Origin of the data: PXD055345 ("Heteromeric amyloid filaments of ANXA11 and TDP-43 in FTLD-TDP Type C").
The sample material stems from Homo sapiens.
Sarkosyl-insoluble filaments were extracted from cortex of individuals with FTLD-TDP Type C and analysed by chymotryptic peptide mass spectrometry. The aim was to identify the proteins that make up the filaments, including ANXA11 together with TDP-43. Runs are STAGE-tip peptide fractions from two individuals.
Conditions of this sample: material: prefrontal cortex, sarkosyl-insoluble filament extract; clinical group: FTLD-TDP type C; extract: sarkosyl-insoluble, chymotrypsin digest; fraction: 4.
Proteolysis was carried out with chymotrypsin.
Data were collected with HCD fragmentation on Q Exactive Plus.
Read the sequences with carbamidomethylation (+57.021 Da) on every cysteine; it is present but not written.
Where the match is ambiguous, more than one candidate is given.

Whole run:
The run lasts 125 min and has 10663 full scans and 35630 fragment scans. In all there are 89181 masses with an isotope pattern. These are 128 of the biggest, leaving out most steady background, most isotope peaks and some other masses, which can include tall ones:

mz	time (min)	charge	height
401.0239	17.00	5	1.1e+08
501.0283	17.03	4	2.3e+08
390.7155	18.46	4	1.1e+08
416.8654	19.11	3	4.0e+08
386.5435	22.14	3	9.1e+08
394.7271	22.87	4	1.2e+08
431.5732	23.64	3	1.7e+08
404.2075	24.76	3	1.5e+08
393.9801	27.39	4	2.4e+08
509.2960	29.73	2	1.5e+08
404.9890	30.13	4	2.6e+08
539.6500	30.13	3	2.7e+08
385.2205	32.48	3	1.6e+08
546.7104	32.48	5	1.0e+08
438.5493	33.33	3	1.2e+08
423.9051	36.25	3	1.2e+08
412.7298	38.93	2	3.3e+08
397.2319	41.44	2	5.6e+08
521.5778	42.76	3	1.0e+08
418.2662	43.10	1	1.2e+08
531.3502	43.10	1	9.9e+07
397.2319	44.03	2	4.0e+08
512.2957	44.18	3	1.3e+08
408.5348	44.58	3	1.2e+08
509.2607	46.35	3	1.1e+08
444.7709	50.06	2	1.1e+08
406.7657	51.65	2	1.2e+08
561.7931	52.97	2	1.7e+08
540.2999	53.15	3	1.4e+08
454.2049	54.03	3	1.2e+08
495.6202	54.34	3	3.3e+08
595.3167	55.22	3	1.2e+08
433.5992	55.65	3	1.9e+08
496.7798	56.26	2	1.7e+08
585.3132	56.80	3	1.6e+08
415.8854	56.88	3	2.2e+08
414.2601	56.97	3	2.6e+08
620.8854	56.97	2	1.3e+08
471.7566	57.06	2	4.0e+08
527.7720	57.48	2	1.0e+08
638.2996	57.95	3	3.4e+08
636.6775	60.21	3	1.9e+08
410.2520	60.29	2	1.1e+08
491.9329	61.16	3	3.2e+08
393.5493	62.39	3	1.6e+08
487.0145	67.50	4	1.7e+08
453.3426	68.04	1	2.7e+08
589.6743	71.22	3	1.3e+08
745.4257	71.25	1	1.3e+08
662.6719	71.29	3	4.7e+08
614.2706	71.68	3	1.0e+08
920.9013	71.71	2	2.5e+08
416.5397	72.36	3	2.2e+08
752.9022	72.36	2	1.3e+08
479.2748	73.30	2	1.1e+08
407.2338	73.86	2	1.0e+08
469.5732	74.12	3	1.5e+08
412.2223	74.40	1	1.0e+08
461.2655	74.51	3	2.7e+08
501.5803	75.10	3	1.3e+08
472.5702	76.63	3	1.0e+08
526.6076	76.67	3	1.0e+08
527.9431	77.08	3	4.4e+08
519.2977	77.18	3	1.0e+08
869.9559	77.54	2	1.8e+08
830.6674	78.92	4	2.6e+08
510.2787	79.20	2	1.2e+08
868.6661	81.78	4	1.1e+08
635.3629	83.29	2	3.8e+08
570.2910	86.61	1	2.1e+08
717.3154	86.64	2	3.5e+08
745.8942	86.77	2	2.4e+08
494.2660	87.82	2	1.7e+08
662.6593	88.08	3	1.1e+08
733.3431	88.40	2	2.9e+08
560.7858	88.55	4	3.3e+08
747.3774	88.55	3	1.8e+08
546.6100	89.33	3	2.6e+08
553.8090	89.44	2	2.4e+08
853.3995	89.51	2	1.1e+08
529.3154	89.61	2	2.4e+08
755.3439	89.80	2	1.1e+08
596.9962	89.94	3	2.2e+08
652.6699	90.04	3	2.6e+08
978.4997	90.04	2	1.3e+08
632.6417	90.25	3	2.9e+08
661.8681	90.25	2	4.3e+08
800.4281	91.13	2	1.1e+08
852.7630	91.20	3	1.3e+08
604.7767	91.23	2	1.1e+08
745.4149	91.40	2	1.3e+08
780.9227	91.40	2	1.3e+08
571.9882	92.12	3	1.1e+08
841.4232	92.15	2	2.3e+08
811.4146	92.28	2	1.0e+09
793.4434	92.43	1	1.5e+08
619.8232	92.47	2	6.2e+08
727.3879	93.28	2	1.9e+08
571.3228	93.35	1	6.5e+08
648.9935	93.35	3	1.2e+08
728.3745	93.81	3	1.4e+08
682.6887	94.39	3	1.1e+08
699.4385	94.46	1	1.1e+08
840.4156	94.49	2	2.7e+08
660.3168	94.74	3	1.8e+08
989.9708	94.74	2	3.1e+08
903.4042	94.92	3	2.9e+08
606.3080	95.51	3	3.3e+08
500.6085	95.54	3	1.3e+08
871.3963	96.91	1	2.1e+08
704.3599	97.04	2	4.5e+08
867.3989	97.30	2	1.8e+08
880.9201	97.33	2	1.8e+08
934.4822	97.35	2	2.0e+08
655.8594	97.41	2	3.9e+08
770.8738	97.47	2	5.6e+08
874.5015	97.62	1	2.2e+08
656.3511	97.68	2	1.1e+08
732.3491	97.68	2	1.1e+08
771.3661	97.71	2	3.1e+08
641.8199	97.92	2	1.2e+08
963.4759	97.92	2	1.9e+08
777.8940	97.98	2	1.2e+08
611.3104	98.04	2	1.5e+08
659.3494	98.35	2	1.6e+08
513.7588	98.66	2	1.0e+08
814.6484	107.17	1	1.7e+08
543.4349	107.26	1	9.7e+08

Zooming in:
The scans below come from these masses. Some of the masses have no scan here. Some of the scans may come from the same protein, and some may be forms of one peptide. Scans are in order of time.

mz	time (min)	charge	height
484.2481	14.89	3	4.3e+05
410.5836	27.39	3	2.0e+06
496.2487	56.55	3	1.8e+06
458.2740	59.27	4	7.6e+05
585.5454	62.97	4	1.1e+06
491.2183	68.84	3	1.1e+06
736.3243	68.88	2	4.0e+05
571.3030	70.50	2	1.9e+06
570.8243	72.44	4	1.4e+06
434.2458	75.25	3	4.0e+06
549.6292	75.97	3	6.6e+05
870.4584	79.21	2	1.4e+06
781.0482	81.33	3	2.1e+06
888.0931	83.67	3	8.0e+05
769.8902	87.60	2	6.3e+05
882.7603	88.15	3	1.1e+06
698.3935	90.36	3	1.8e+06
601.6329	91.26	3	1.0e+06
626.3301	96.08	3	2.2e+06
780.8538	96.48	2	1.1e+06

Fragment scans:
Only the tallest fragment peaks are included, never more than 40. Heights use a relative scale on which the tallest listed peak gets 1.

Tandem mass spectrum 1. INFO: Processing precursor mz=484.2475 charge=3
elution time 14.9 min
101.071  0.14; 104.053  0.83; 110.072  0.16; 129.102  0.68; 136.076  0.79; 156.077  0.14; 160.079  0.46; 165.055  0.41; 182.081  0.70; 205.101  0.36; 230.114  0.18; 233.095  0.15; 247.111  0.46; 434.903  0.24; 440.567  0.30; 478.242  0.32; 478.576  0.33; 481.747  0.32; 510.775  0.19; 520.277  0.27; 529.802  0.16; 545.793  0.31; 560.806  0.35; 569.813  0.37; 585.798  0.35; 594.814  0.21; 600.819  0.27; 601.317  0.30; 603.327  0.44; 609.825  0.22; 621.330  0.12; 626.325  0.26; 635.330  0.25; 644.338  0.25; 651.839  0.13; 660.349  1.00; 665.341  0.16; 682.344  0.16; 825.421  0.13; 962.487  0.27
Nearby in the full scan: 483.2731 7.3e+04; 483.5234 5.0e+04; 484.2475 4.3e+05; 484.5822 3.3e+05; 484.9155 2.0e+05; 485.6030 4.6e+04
Peptide: MTQKHERMKVY
Estimated confidence: almost certain
Source protein: Epoxide hydrolase 1 (EPHX1, P07099)
Identified fragments:
mz,ion
101.071,imm(Q)
104.053,imm(M)
110.072,imm(H)
136.076,imm(Y)
182.081,y1
205.101,a2
230.114,TQ internal
233.095,b2
440.567,y10+++
478.242,p-H2O+++
478.576,p-NH3+++
481.747,y7++
545.793,y8++
585.798,b9++
600.819,y9-H2O++
601.317,y9-NH3++
609.825,y9++
626.325,b10-H2O++
635.330,b10++
651.839,y10-NH3++
660.349,y10++
825.421,y6
962.487,y7

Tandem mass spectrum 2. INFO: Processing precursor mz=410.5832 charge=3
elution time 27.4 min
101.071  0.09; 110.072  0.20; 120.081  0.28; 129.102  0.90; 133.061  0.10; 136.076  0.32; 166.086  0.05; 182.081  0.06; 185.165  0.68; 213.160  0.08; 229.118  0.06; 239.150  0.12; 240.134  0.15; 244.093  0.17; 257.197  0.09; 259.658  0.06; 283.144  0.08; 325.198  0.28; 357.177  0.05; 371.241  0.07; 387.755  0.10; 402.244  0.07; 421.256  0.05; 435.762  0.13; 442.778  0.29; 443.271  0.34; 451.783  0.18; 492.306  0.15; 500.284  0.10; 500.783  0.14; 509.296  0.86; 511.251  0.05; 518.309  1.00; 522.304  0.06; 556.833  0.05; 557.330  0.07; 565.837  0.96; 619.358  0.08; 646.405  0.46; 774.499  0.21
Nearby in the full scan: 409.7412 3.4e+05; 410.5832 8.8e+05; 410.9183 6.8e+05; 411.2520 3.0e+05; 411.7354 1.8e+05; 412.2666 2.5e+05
Peptide: VIDQKKPVRF
Estimated confidence: almost certain
Source protein: Obg-like ATPase 1 (OLA1, Q9NTK5)
Identified fragments:
mz,ion
101.071,imm(Q)
120.081,imm(F)
166.086,y1
185.165,a2
213.160,b2
229.118,ID internal
244.093,DQ internal
257.197,KK internal
259.658,y4++
357.177,IDQ internal
387.755,y6++
421.256,y3
443.271,y7-NH3++
451.783,y7++
500.284,DQKK internal
500.783,y8-NH3++
509.296,y8++
518.309,y4
556.833,y9-H2O++
557.330,y9-NH3++
565.837,y9++
646.405,y5
774.499,y6

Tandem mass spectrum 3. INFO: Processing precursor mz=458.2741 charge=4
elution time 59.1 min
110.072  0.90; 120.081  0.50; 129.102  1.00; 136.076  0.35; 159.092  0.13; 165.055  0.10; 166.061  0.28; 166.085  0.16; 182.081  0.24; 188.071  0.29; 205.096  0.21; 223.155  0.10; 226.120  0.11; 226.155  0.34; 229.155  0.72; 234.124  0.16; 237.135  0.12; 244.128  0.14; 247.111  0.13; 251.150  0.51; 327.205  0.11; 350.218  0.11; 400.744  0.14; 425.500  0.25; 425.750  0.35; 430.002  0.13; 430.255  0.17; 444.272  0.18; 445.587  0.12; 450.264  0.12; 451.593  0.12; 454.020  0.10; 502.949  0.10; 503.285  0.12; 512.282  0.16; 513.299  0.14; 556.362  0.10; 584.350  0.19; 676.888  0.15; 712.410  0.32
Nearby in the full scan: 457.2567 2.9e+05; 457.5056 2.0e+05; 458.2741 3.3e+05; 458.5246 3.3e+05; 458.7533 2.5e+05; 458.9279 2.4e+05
Peptide: IHVKPPQLPAGHTPKPL
Estimated confidence: highly likely
Source protein: Epoxide hydrolase 1 (EPHX1, P07099)
Identified fragments:
mz,ion
110.072,imm(H)
223.155,a2
226.120,PAG internal
229.155,y2
251.150,b2
327.205,TPK internal
350.218,b3
400.744,b7++
430.002,y16++++
430.255,y16++++ 13C
451.593,y13+++
454.020,p-NH3++++
676.888,y13++

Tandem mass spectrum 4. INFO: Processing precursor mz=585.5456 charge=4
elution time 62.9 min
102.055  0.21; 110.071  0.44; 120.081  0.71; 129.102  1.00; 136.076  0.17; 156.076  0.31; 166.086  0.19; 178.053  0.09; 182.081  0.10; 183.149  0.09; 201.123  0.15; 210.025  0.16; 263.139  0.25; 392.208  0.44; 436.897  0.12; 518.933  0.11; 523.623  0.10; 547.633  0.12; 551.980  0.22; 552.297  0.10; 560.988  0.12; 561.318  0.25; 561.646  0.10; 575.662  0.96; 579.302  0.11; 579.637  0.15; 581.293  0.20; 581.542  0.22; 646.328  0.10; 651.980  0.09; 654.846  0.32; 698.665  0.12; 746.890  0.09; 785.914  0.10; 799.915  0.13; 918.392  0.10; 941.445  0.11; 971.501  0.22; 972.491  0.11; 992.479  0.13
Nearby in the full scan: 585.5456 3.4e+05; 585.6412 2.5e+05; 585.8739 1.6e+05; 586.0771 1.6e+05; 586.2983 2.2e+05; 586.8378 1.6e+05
Peptide: KVETSDEEIHDLHQRIDKF
Estimated confidence: about even
Source protein: Epoxide hydrolase 1 (EPHX1, P07099), if the peptide is right
Identified fragments:
mz,ion
102.055,imm(E)
110.071,imm(H)
120.081,imm(F)
166.086,y1
436.897,y10+++
581.293,p-NH3++++
581.542,p-NH3++++ 13C
646.328,y10-NH3++
654.846,y10++
918.392,b8
941.445,y15++

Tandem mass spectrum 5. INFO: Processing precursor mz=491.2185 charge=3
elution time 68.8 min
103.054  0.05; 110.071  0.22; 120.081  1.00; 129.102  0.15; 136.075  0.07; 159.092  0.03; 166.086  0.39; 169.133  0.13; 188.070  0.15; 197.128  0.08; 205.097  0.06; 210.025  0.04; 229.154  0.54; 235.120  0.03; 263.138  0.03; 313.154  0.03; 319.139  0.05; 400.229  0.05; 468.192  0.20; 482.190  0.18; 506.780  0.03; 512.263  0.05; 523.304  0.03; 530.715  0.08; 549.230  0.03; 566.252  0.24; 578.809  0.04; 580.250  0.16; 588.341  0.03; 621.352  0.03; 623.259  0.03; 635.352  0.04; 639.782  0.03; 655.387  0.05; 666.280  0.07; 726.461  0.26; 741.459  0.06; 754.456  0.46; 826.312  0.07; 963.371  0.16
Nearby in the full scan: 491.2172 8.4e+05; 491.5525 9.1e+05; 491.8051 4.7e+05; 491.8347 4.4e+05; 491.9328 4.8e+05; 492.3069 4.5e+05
Peptide: SSRYGDCHPVFF
Estimated confidence: almost certain
Source protein: FAS-associated factor 1 (FAF1, Q9UNN5)
Identified fragments:
mz,ion
110.071,imm(H)
120.081,imm(F)
136.075,imm(Y)
166.086,y1
169.133,PV-CO internal
197.128,PV internal
235.120,HP internal
313.154,y2
482.190,b8++
530.715,b9++
580.250,b10++
666.280,b6
826.312,b7
963.371,b8

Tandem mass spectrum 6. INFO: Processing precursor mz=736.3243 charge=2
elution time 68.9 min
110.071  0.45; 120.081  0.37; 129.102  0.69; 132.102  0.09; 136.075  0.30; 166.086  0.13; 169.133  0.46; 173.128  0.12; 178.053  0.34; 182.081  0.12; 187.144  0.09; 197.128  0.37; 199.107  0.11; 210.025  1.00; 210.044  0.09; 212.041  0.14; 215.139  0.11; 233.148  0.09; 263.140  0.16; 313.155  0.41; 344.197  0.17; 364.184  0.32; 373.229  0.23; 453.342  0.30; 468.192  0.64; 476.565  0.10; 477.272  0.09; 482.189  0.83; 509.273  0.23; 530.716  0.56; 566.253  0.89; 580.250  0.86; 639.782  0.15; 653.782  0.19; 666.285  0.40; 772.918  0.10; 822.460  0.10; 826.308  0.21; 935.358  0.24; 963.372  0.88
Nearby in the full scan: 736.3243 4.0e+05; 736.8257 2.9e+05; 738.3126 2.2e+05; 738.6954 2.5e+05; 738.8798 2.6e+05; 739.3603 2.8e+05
The same neutral mass as scan 5, in a different charge state and at about the same time. The peaks in common include scan 5's b6, b7, b8, b8++, b9++, b10++, y1 and y2.
Peptide: SSRYGDCHPVFF
Estimated confidence: almost certain
Source protein: FAS-associated factor 1 (FAF1, Q9UNN5)
Identified fragments:
mz,ion
110.071,imm(H)
120.081,imm(F)
136.075,imm(Y)
166.086,y1
169.133,PV-CO internal
197.128,PV internal
313.155,y2
344.197,PVF internal
482.189,b8++
509.273,y4
530.716,b9++
580.250,b10++
653.782,b11++
666.285,b6
826.308,b7
963.372,b8

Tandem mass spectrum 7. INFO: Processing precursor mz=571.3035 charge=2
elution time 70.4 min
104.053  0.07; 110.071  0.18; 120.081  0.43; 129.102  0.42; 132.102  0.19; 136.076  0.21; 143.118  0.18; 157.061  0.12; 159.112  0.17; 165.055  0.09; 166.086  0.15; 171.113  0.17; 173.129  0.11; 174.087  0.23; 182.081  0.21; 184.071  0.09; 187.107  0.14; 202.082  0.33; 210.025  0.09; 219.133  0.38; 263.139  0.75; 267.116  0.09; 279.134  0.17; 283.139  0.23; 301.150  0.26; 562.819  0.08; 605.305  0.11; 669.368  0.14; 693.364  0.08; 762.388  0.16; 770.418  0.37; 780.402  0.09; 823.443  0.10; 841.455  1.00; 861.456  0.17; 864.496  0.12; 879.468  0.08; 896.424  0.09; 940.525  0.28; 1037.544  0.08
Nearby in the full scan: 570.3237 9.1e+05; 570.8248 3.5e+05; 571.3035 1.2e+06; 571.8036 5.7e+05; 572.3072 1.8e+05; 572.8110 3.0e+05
Peptide: NSVATARIFY
Estimated confidence: almost certain
Source protein: Epoxide hydrolase 1 (EPHX1, P07099)
Identified fragments:
mz,ion
120.081,imm(F)
136.076,imm(Y)
143.118,VA-CO internal
159.112,SV-CO internal
171.113,VA internal
174.087,a2
182.081,y1
184.071,b2-H2O
187.107,SV internal
202.082,b2
283.139,b3-H2O
301.150,b3
669.368,y5
770.418,y6
823.443,y7-H2O
841.455,y7
940.525,y8

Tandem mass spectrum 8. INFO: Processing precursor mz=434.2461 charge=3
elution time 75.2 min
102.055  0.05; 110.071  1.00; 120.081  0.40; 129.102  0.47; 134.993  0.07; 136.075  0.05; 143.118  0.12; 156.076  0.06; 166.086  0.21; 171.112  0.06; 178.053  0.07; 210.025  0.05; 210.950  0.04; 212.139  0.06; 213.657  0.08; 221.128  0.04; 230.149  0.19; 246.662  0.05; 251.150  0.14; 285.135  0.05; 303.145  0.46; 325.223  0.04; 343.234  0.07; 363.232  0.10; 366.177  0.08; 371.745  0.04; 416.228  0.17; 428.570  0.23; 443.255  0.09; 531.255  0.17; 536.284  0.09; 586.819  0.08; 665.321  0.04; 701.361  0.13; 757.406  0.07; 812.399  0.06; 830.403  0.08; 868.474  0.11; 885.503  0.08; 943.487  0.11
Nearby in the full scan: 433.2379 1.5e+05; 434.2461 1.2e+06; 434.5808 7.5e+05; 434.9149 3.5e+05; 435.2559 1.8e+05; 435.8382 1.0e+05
Peptide: KTKIEGLDIHF
Estimated confidence: almost certain
Source protein: Epoxide hydrolase 1 (EPHX1, P07099)
Identified fragments:
mz,ion
102.055,imm(E)
110.071,imm(H)
120.081,imm(F)
166.086,y1
171.112,b3-NH3++
212.139,b2-H2O
230.149,b2
251.150,IH internal
285.135,y2-H2O
303.145,y2
325.223,TKI-H2O internal
343.234,TKI internal
366.177,DIH internal
416.228,y3
428.570,p-NH3+++
443.255,b8++
531.255,y4
586.819,y10++
701.361,y6
812.399,y7-H2O
830.403,y7
868.474,b8-NH3
885.503,b8
943.487,y8

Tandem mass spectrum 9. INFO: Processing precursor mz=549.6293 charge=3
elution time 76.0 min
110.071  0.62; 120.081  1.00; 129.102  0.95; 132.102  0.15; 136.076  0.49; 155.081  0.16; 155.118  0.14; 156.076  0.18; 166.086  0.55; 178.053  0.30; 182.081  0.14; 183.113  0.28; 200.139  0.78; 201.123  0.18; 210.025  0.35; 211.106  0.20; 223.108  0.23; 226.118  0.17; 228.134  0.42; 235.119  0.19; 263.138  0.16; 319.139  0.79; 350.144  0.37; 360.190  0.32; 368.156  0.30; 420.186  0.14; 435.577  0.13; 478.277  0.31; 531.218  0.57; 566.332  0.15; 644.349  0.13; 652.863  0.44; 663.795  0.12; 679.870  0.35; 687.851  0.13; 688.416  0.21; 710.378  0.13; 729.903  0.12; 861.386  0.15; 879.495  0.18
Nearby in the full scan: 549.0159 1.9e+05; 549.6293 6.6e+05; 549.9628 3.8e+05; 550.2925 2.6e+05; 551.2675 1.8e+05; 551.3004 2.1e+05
Peptide: NLDPGATVAEIKKQY
Estimated confidence: highly likely
Source protein: Translocation protein SEC63 homolog (SEC63, Q9UGP8)
Identified fragments:
mz,ion
136.076,imm(Y)
182.081,y1
200.139,a2
211.106,b2-NH3
226.118,PGA internal
228.134,b2
435.577,y12+++
566.332,y4
644.349,y12-NH3++
652.863,y12++
710.378,y13++
879.495,y7

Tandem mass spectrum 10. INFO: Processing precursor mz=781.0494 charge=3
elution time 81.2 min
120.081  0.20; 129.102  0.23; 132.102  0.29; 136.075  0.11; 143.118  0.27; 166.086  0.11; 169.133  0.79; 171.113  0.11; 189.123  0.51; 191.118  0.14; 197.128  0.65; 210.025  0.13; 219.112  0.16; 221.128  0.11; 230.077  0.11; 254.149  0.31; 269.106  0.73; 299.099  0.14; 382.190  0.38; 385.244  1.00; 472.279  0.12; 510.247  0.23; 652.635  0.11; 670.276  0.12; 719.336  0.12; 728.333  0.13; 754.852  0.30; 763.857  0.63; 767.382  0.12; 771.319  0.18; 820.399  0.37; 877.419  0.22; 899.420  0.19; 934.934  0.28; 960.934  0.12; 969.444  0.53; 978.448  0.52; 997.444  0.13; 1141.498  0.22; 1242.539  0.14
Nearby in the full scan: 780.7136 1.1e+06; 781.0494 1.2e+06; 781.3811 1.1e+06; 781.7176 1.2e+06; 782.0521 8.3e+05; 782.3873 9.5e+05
Peptide: MHIQCTKPDTVGSALNDSPVGL at M+1
Estimated confidence: almost certain
Source protein: Epoxide hydrolase 1 (EPHX1, P07099)
Identified fragments:
mz,ion
132.102,y1
169.133,PV-CO internal
171.113,y2-H2O
189.123,y2
197.128,PV internal
230.077,ND internal
254.149,PVG internal
269.106,b2
382.190,b3
385.244,y4
472.279,y5
510.247,b4
670.276,b5
719.336,b13-H2O++
728.333,b13++
754.852,b14-H2O++
763.857,b14++
771.319,b6
820.399,b15++
877.419,b16++
899.420,b7
934.934,b17++
969.444,b18-H2O++
978.448,b18++

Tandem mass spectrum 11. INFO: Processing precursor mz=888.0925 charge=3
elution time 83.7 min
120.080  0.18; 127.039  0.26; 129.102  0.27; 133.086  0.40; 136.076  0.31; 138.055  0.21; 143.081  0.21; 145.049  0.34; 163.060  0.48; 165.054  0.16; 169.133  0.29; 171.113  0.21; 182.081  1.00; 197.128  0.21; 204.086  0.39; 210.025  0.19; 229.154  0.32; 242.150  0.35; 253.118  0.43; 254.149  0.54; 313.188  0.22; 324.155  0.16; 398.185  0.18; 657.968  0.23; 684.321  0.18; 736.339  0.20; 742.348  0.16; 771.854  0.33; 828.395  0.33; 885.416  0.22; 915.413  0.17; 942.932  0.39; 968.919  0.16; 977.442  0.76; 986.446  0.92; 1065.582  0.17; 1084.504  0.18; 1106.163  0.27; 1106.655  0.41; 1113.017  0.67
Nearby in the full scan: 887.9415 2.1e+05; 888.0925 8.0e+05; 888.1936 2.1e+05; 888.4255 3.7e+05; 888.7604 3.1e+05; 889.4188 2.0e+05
Peptide: M[Oxidation]HIQCTKPDTVGSALNDSPVGLAAY at M+1
Estimated confidence: almost certain
Source protein: Epoxide hydrolase 1 (EPHX1, P07099)
Identified fragments:
mz,ion
136.076,imm(Y)
143.081,AA internal
169.133,PV-CO internal
171.113,GL internal
182.081,y1
197.128,PV internal
242.150,IQ internal
253.118,y2
254.149,PVG internal
313.188,GLAA internal
324.155,y3
398.185,b3
736.339,b13++
771.854,b14++
828.395,b15++
885.416,b16++
915.413,b7
942.932,b17++
977.442,b18-H2O++
986.446,b18++
1084.504,b20++
1113.017,b21++

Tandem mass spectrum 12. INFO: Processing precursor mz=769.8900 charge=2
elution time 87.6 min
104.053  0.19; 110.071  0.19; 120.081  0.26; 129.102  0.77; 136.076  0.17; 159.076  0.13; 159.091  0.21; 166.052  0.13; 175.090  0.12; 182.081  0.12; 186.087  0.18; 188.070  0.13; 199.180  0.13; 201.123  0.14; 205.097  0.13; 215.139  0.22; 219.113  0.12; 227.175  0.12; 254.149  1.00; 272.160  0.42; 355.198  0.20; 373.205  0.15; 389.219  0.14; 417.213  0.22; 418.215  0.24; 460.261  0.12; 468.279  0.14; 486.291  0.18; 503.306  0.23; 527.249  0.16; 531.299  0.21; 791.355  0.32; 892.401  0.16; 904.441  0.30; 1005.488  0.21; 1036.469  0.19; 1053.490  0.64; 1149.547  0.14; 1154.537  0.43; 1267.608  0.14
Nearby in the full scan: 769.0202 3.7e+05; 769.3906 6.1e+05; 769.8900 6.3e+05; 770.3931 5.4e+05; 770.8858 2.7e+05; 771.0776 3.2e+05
Peptide: GTIITPDEYTGKIM
Estimated confidence: highly likely
Source protein: Translation factor GUF1, mitochondrial (GUF1, Q8N442)
Identified fragments:
mz,ion
104.053,imm(M)
136.076,imm(Y)
159.076,b2
199.180,II-CO internal
215.139,TI internal
227.175,II internal
254.149,b3-H2O
272.160,b3
468.279,b5-H2O
486.291,b5
527.249,y9++
531.299,y5-H2O
1036.469,y9-NH3
1053.490,y9
1154.537,y10

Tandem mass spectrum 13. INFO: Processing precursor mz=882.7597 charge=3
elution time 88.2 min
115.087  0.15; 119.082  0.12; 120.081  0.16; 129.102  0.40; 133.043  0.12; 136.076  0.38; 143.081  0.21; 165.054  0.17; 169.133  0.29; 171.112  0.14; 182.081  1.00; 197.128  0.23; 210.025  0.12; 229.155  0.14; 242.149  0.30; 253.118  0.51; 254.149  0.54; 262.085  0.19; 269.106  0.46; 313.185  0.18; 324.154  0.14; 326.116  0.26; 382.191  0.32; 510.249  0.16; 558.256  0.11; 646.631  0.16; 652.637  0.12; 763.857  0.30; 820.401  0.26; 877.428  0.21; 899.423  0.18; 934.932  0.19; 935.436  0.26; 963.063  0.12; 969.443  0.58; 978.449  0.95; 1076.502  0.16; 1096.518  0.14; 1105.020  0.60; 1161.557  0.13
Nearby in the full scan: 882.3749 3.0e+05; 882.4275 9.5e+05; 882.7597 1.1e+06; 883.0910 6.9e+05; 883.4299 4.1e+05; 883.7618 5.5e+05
Peptide: MHIQCTKPDTVGSALNDSPVGLAAY at M+1
Estimated confidence: almost certain
Source protein: Epoxide hydrolase 1 (EPHX1, P07099)
Identified fragments:
mz,ion
115.087,AA-CO internal
133.043,imm(C(cam))
136.076,imm(Y)
143.081,AA internal
169.133,PV-CO internal
171.112,GL internal
182.081,y1
197.128,PV internal
242.149,IQ internal
253.118,y2
254.149,PVG internal
262.085,CT internal
269.106,b2
313.185,GLAA internal
324.154,y3
382.191,b3
510.249,b4
763.857,b14++
820.401,b15++
877.428,b16++
899.423,b7
934.932,b17++
935.436,b17++ 13C
969.443,b18-H2O++
978.449,b18++
1076.502,b20++
1105.020,b21++
1161.557,b22++

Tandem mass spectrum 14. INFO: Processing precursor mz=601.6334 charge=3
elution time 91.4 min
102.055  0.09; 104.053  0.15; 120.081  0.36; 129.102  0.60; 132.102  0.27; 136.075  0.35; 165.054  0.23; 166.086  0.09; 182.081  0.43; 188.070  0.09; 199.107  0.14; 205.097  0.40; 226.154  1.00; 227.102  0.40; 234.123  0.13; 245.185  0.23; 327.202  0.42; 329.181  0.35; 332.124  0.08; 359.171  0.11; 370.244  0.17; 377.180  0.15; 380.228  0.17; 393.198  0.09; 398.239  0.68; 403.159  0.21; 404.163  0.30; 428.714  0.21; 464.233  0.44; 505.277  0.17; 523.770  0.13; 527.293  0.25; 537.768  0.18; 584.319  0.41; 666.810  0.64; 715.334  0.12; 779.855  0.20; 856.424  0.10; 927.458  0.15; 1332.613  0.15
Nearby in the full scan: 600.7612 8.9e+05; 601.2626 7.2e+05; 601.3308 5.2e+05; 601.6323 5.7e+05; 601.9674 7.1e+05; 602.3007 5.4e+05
Peptide: MVRGGHFAAFEEPELL
Estimated confidence: almost certain
Source protein: Epoxide hydrolase 1 (EPHX1, P07099)
Identified fragments:
mz,ion
102.055,imm(E)
104.053,imm(M)
120.081,imm(F)
132.102,y1
245.185,y2
393.198,b7++
428.714,b8++
464.233,b9++
537.768,b10++
666.810,b12++
715.334,b13++
779.855,b14++
856.424,b8
927.458,b9
1332.613,b12

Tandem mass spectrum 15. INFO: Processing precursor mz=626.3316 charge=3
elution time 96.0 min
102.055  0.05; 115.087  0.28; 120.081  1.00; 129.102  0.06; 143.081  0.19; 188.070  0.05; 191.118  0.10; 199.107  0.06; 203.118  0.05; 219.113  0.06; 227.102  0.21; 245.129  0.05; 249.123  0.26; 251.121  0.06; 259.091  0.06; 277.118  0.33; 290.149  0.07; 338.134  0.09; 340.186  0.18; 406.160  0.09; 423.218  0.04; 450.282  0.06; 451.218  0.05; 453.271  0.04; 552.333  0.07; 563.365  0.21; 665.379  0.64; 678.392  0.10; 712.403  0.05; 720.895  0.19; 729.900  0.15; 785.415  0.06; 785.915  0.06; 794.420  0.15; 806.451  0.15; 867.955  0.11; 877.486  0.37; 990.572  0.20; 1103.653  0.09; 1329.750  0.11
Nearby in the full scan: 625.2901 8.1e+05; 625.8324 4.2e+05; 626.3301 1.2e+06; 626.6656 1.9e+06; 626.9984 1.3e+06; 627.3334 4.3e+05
Peptide: AAFEEPELLAQDIRKF
Estimated confidence: almost certain
Source protein: Epoxide hydrolase 1 (EPHX1, P07099)
Identified fragments:
mz,ion
102.055,imm(E)
115.087,a2
120.081,imm(F)
143.081,b2
191.118,AF-CO internal
199.107,EP-CO internal
219.113,AF internal
227.102,EP internal
249.123,FE-CO internal
259.091,EE internal
277.118,FE internal
290.149,b3
340.186,PEL internal
406.160,FEE internal
450.282,y3
453.271,PELL internal
552.333,y9++
563.365,y4
665.379,y11++
678.392,y5
720.895,y12-H2O++
729.900,y12++
785.415,y13-H2O++
785.915,y13-NH3++
794.420,y13++
806.451,y6
867.955,y14++
877.486,y7
990.572,y8
1103.653,y9
1329.750,y11

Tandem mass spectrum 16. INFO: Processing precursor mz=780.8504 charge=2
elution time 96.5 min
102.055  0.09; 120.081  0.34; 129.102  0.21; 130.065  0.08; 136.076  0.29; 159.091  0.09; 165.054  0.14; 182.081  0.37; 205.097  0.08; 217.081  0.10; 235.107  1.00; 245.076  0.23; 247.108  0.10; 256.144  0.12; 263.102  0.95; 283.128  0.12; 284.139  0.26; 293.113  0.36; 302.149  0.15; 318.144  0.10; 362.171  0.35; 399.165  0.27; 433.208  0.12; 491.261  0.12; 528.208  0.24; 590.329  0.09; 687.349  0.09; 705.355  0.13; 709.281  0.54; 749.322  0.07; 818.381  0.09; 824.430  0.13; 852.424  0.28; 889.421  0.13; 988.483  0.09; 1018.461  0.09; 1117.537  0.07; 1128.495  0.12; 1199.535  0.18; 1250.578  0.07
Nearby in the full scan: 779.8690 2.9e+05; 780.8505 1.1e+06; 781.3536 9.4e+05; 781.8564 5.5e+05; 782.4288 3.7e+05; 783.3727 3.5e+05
Peptide: DFVASKGFPWDEY
Estimated confidence: almost certain
Source protein: FAS-associated factor 1 (FAF1, Q9UNN5)
Identified fragments:
mz,ion
102.055,imm(E)
120.081,imm(F)
136.076,imm(Y)
159.091,imm(W)
182.081,y1
205.097,GF internal
217.081,DE-CO internal
235.107,a2
245.076,DE internal
256.144,PW-CO internal
263.102,b2
284.139,PW internal
293.113,y2-H2O
302.149,GFP internal
362.171,b3
399.165,PWD internal
433.208,b4
528.208,PWDE internal
687.349,b7-H2O
705.355,b7
709.281,y5
824.430,a8
852.424,b8
1117.537,b10-H2O
1128.495,y9
1199.535,y10
1250.578,b11

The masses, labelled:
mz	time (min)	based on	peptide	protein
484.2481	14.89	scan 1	MTQKHERMKVY	EPHX1
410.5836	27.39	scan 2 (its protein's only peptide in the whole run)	VIDQKKPVRF	OLA1 (rests on one peptide)
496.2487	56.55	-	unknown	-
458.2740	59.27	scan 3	IHVKPPQLPAGHTPKPL	EPHX1
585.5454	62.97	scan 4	KVETSDEEIHDLHQRIDKF (uncertain)	EPHX1, if the peptide is right
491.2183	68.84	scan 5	SSRYGDCHPVFF	FAF1
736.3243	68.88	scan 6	SSRYGDCHPVFF	FAF1
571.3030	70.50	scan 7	NSVATARIFY	EPHX1
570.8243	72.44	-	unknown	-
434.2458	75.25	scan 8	KTKIEGLDIHF	EPHX1
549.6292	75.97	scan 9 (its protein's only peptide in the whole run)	NLDPGATVAEIKKQY	SEC63 (rests on one peptide)
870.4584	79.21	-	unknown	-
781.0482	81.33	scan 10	MHIQCTKPDTVGSALNDSPVGL at M+1	EPHX1
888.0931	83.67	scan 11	M[Oxidation]HIQCTKPDTVGSALNDSPVGLAAY at M+1	EPHX1
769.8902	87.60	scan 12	GTIITPDEYTGKIM	GUF1
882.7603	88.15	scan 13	MHIQCTKPDTVGSALNDSPVGLAAY at M+1	EPHX1
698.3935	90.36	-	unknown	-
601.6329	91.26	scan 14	MVRGGHFAAFEEPELL	EPHX1
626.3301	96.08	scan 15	AAFEEPELLAQDIRKF	EPHX1
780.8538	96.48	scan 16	DFVASKGFPWDEY	FAF1

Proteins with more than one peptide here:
- Scans 1, 3, 7, 8, 10, 11, 13, 14 and 15: 8 peptides of Epoxide hydrolase 1 (EPHX1, P07099). These scans cover residues 117-144, 200-209, 300-324, 383-393 and 426-448 of its 455 residues. Scan 4 may belong here too.
- Scans 5, 6 and 16: 2 peptides of FAS-associated factor 1 (FAF1, Q9UNN5). These scans cover residues 342-353 and 601-613 of its 650 residues.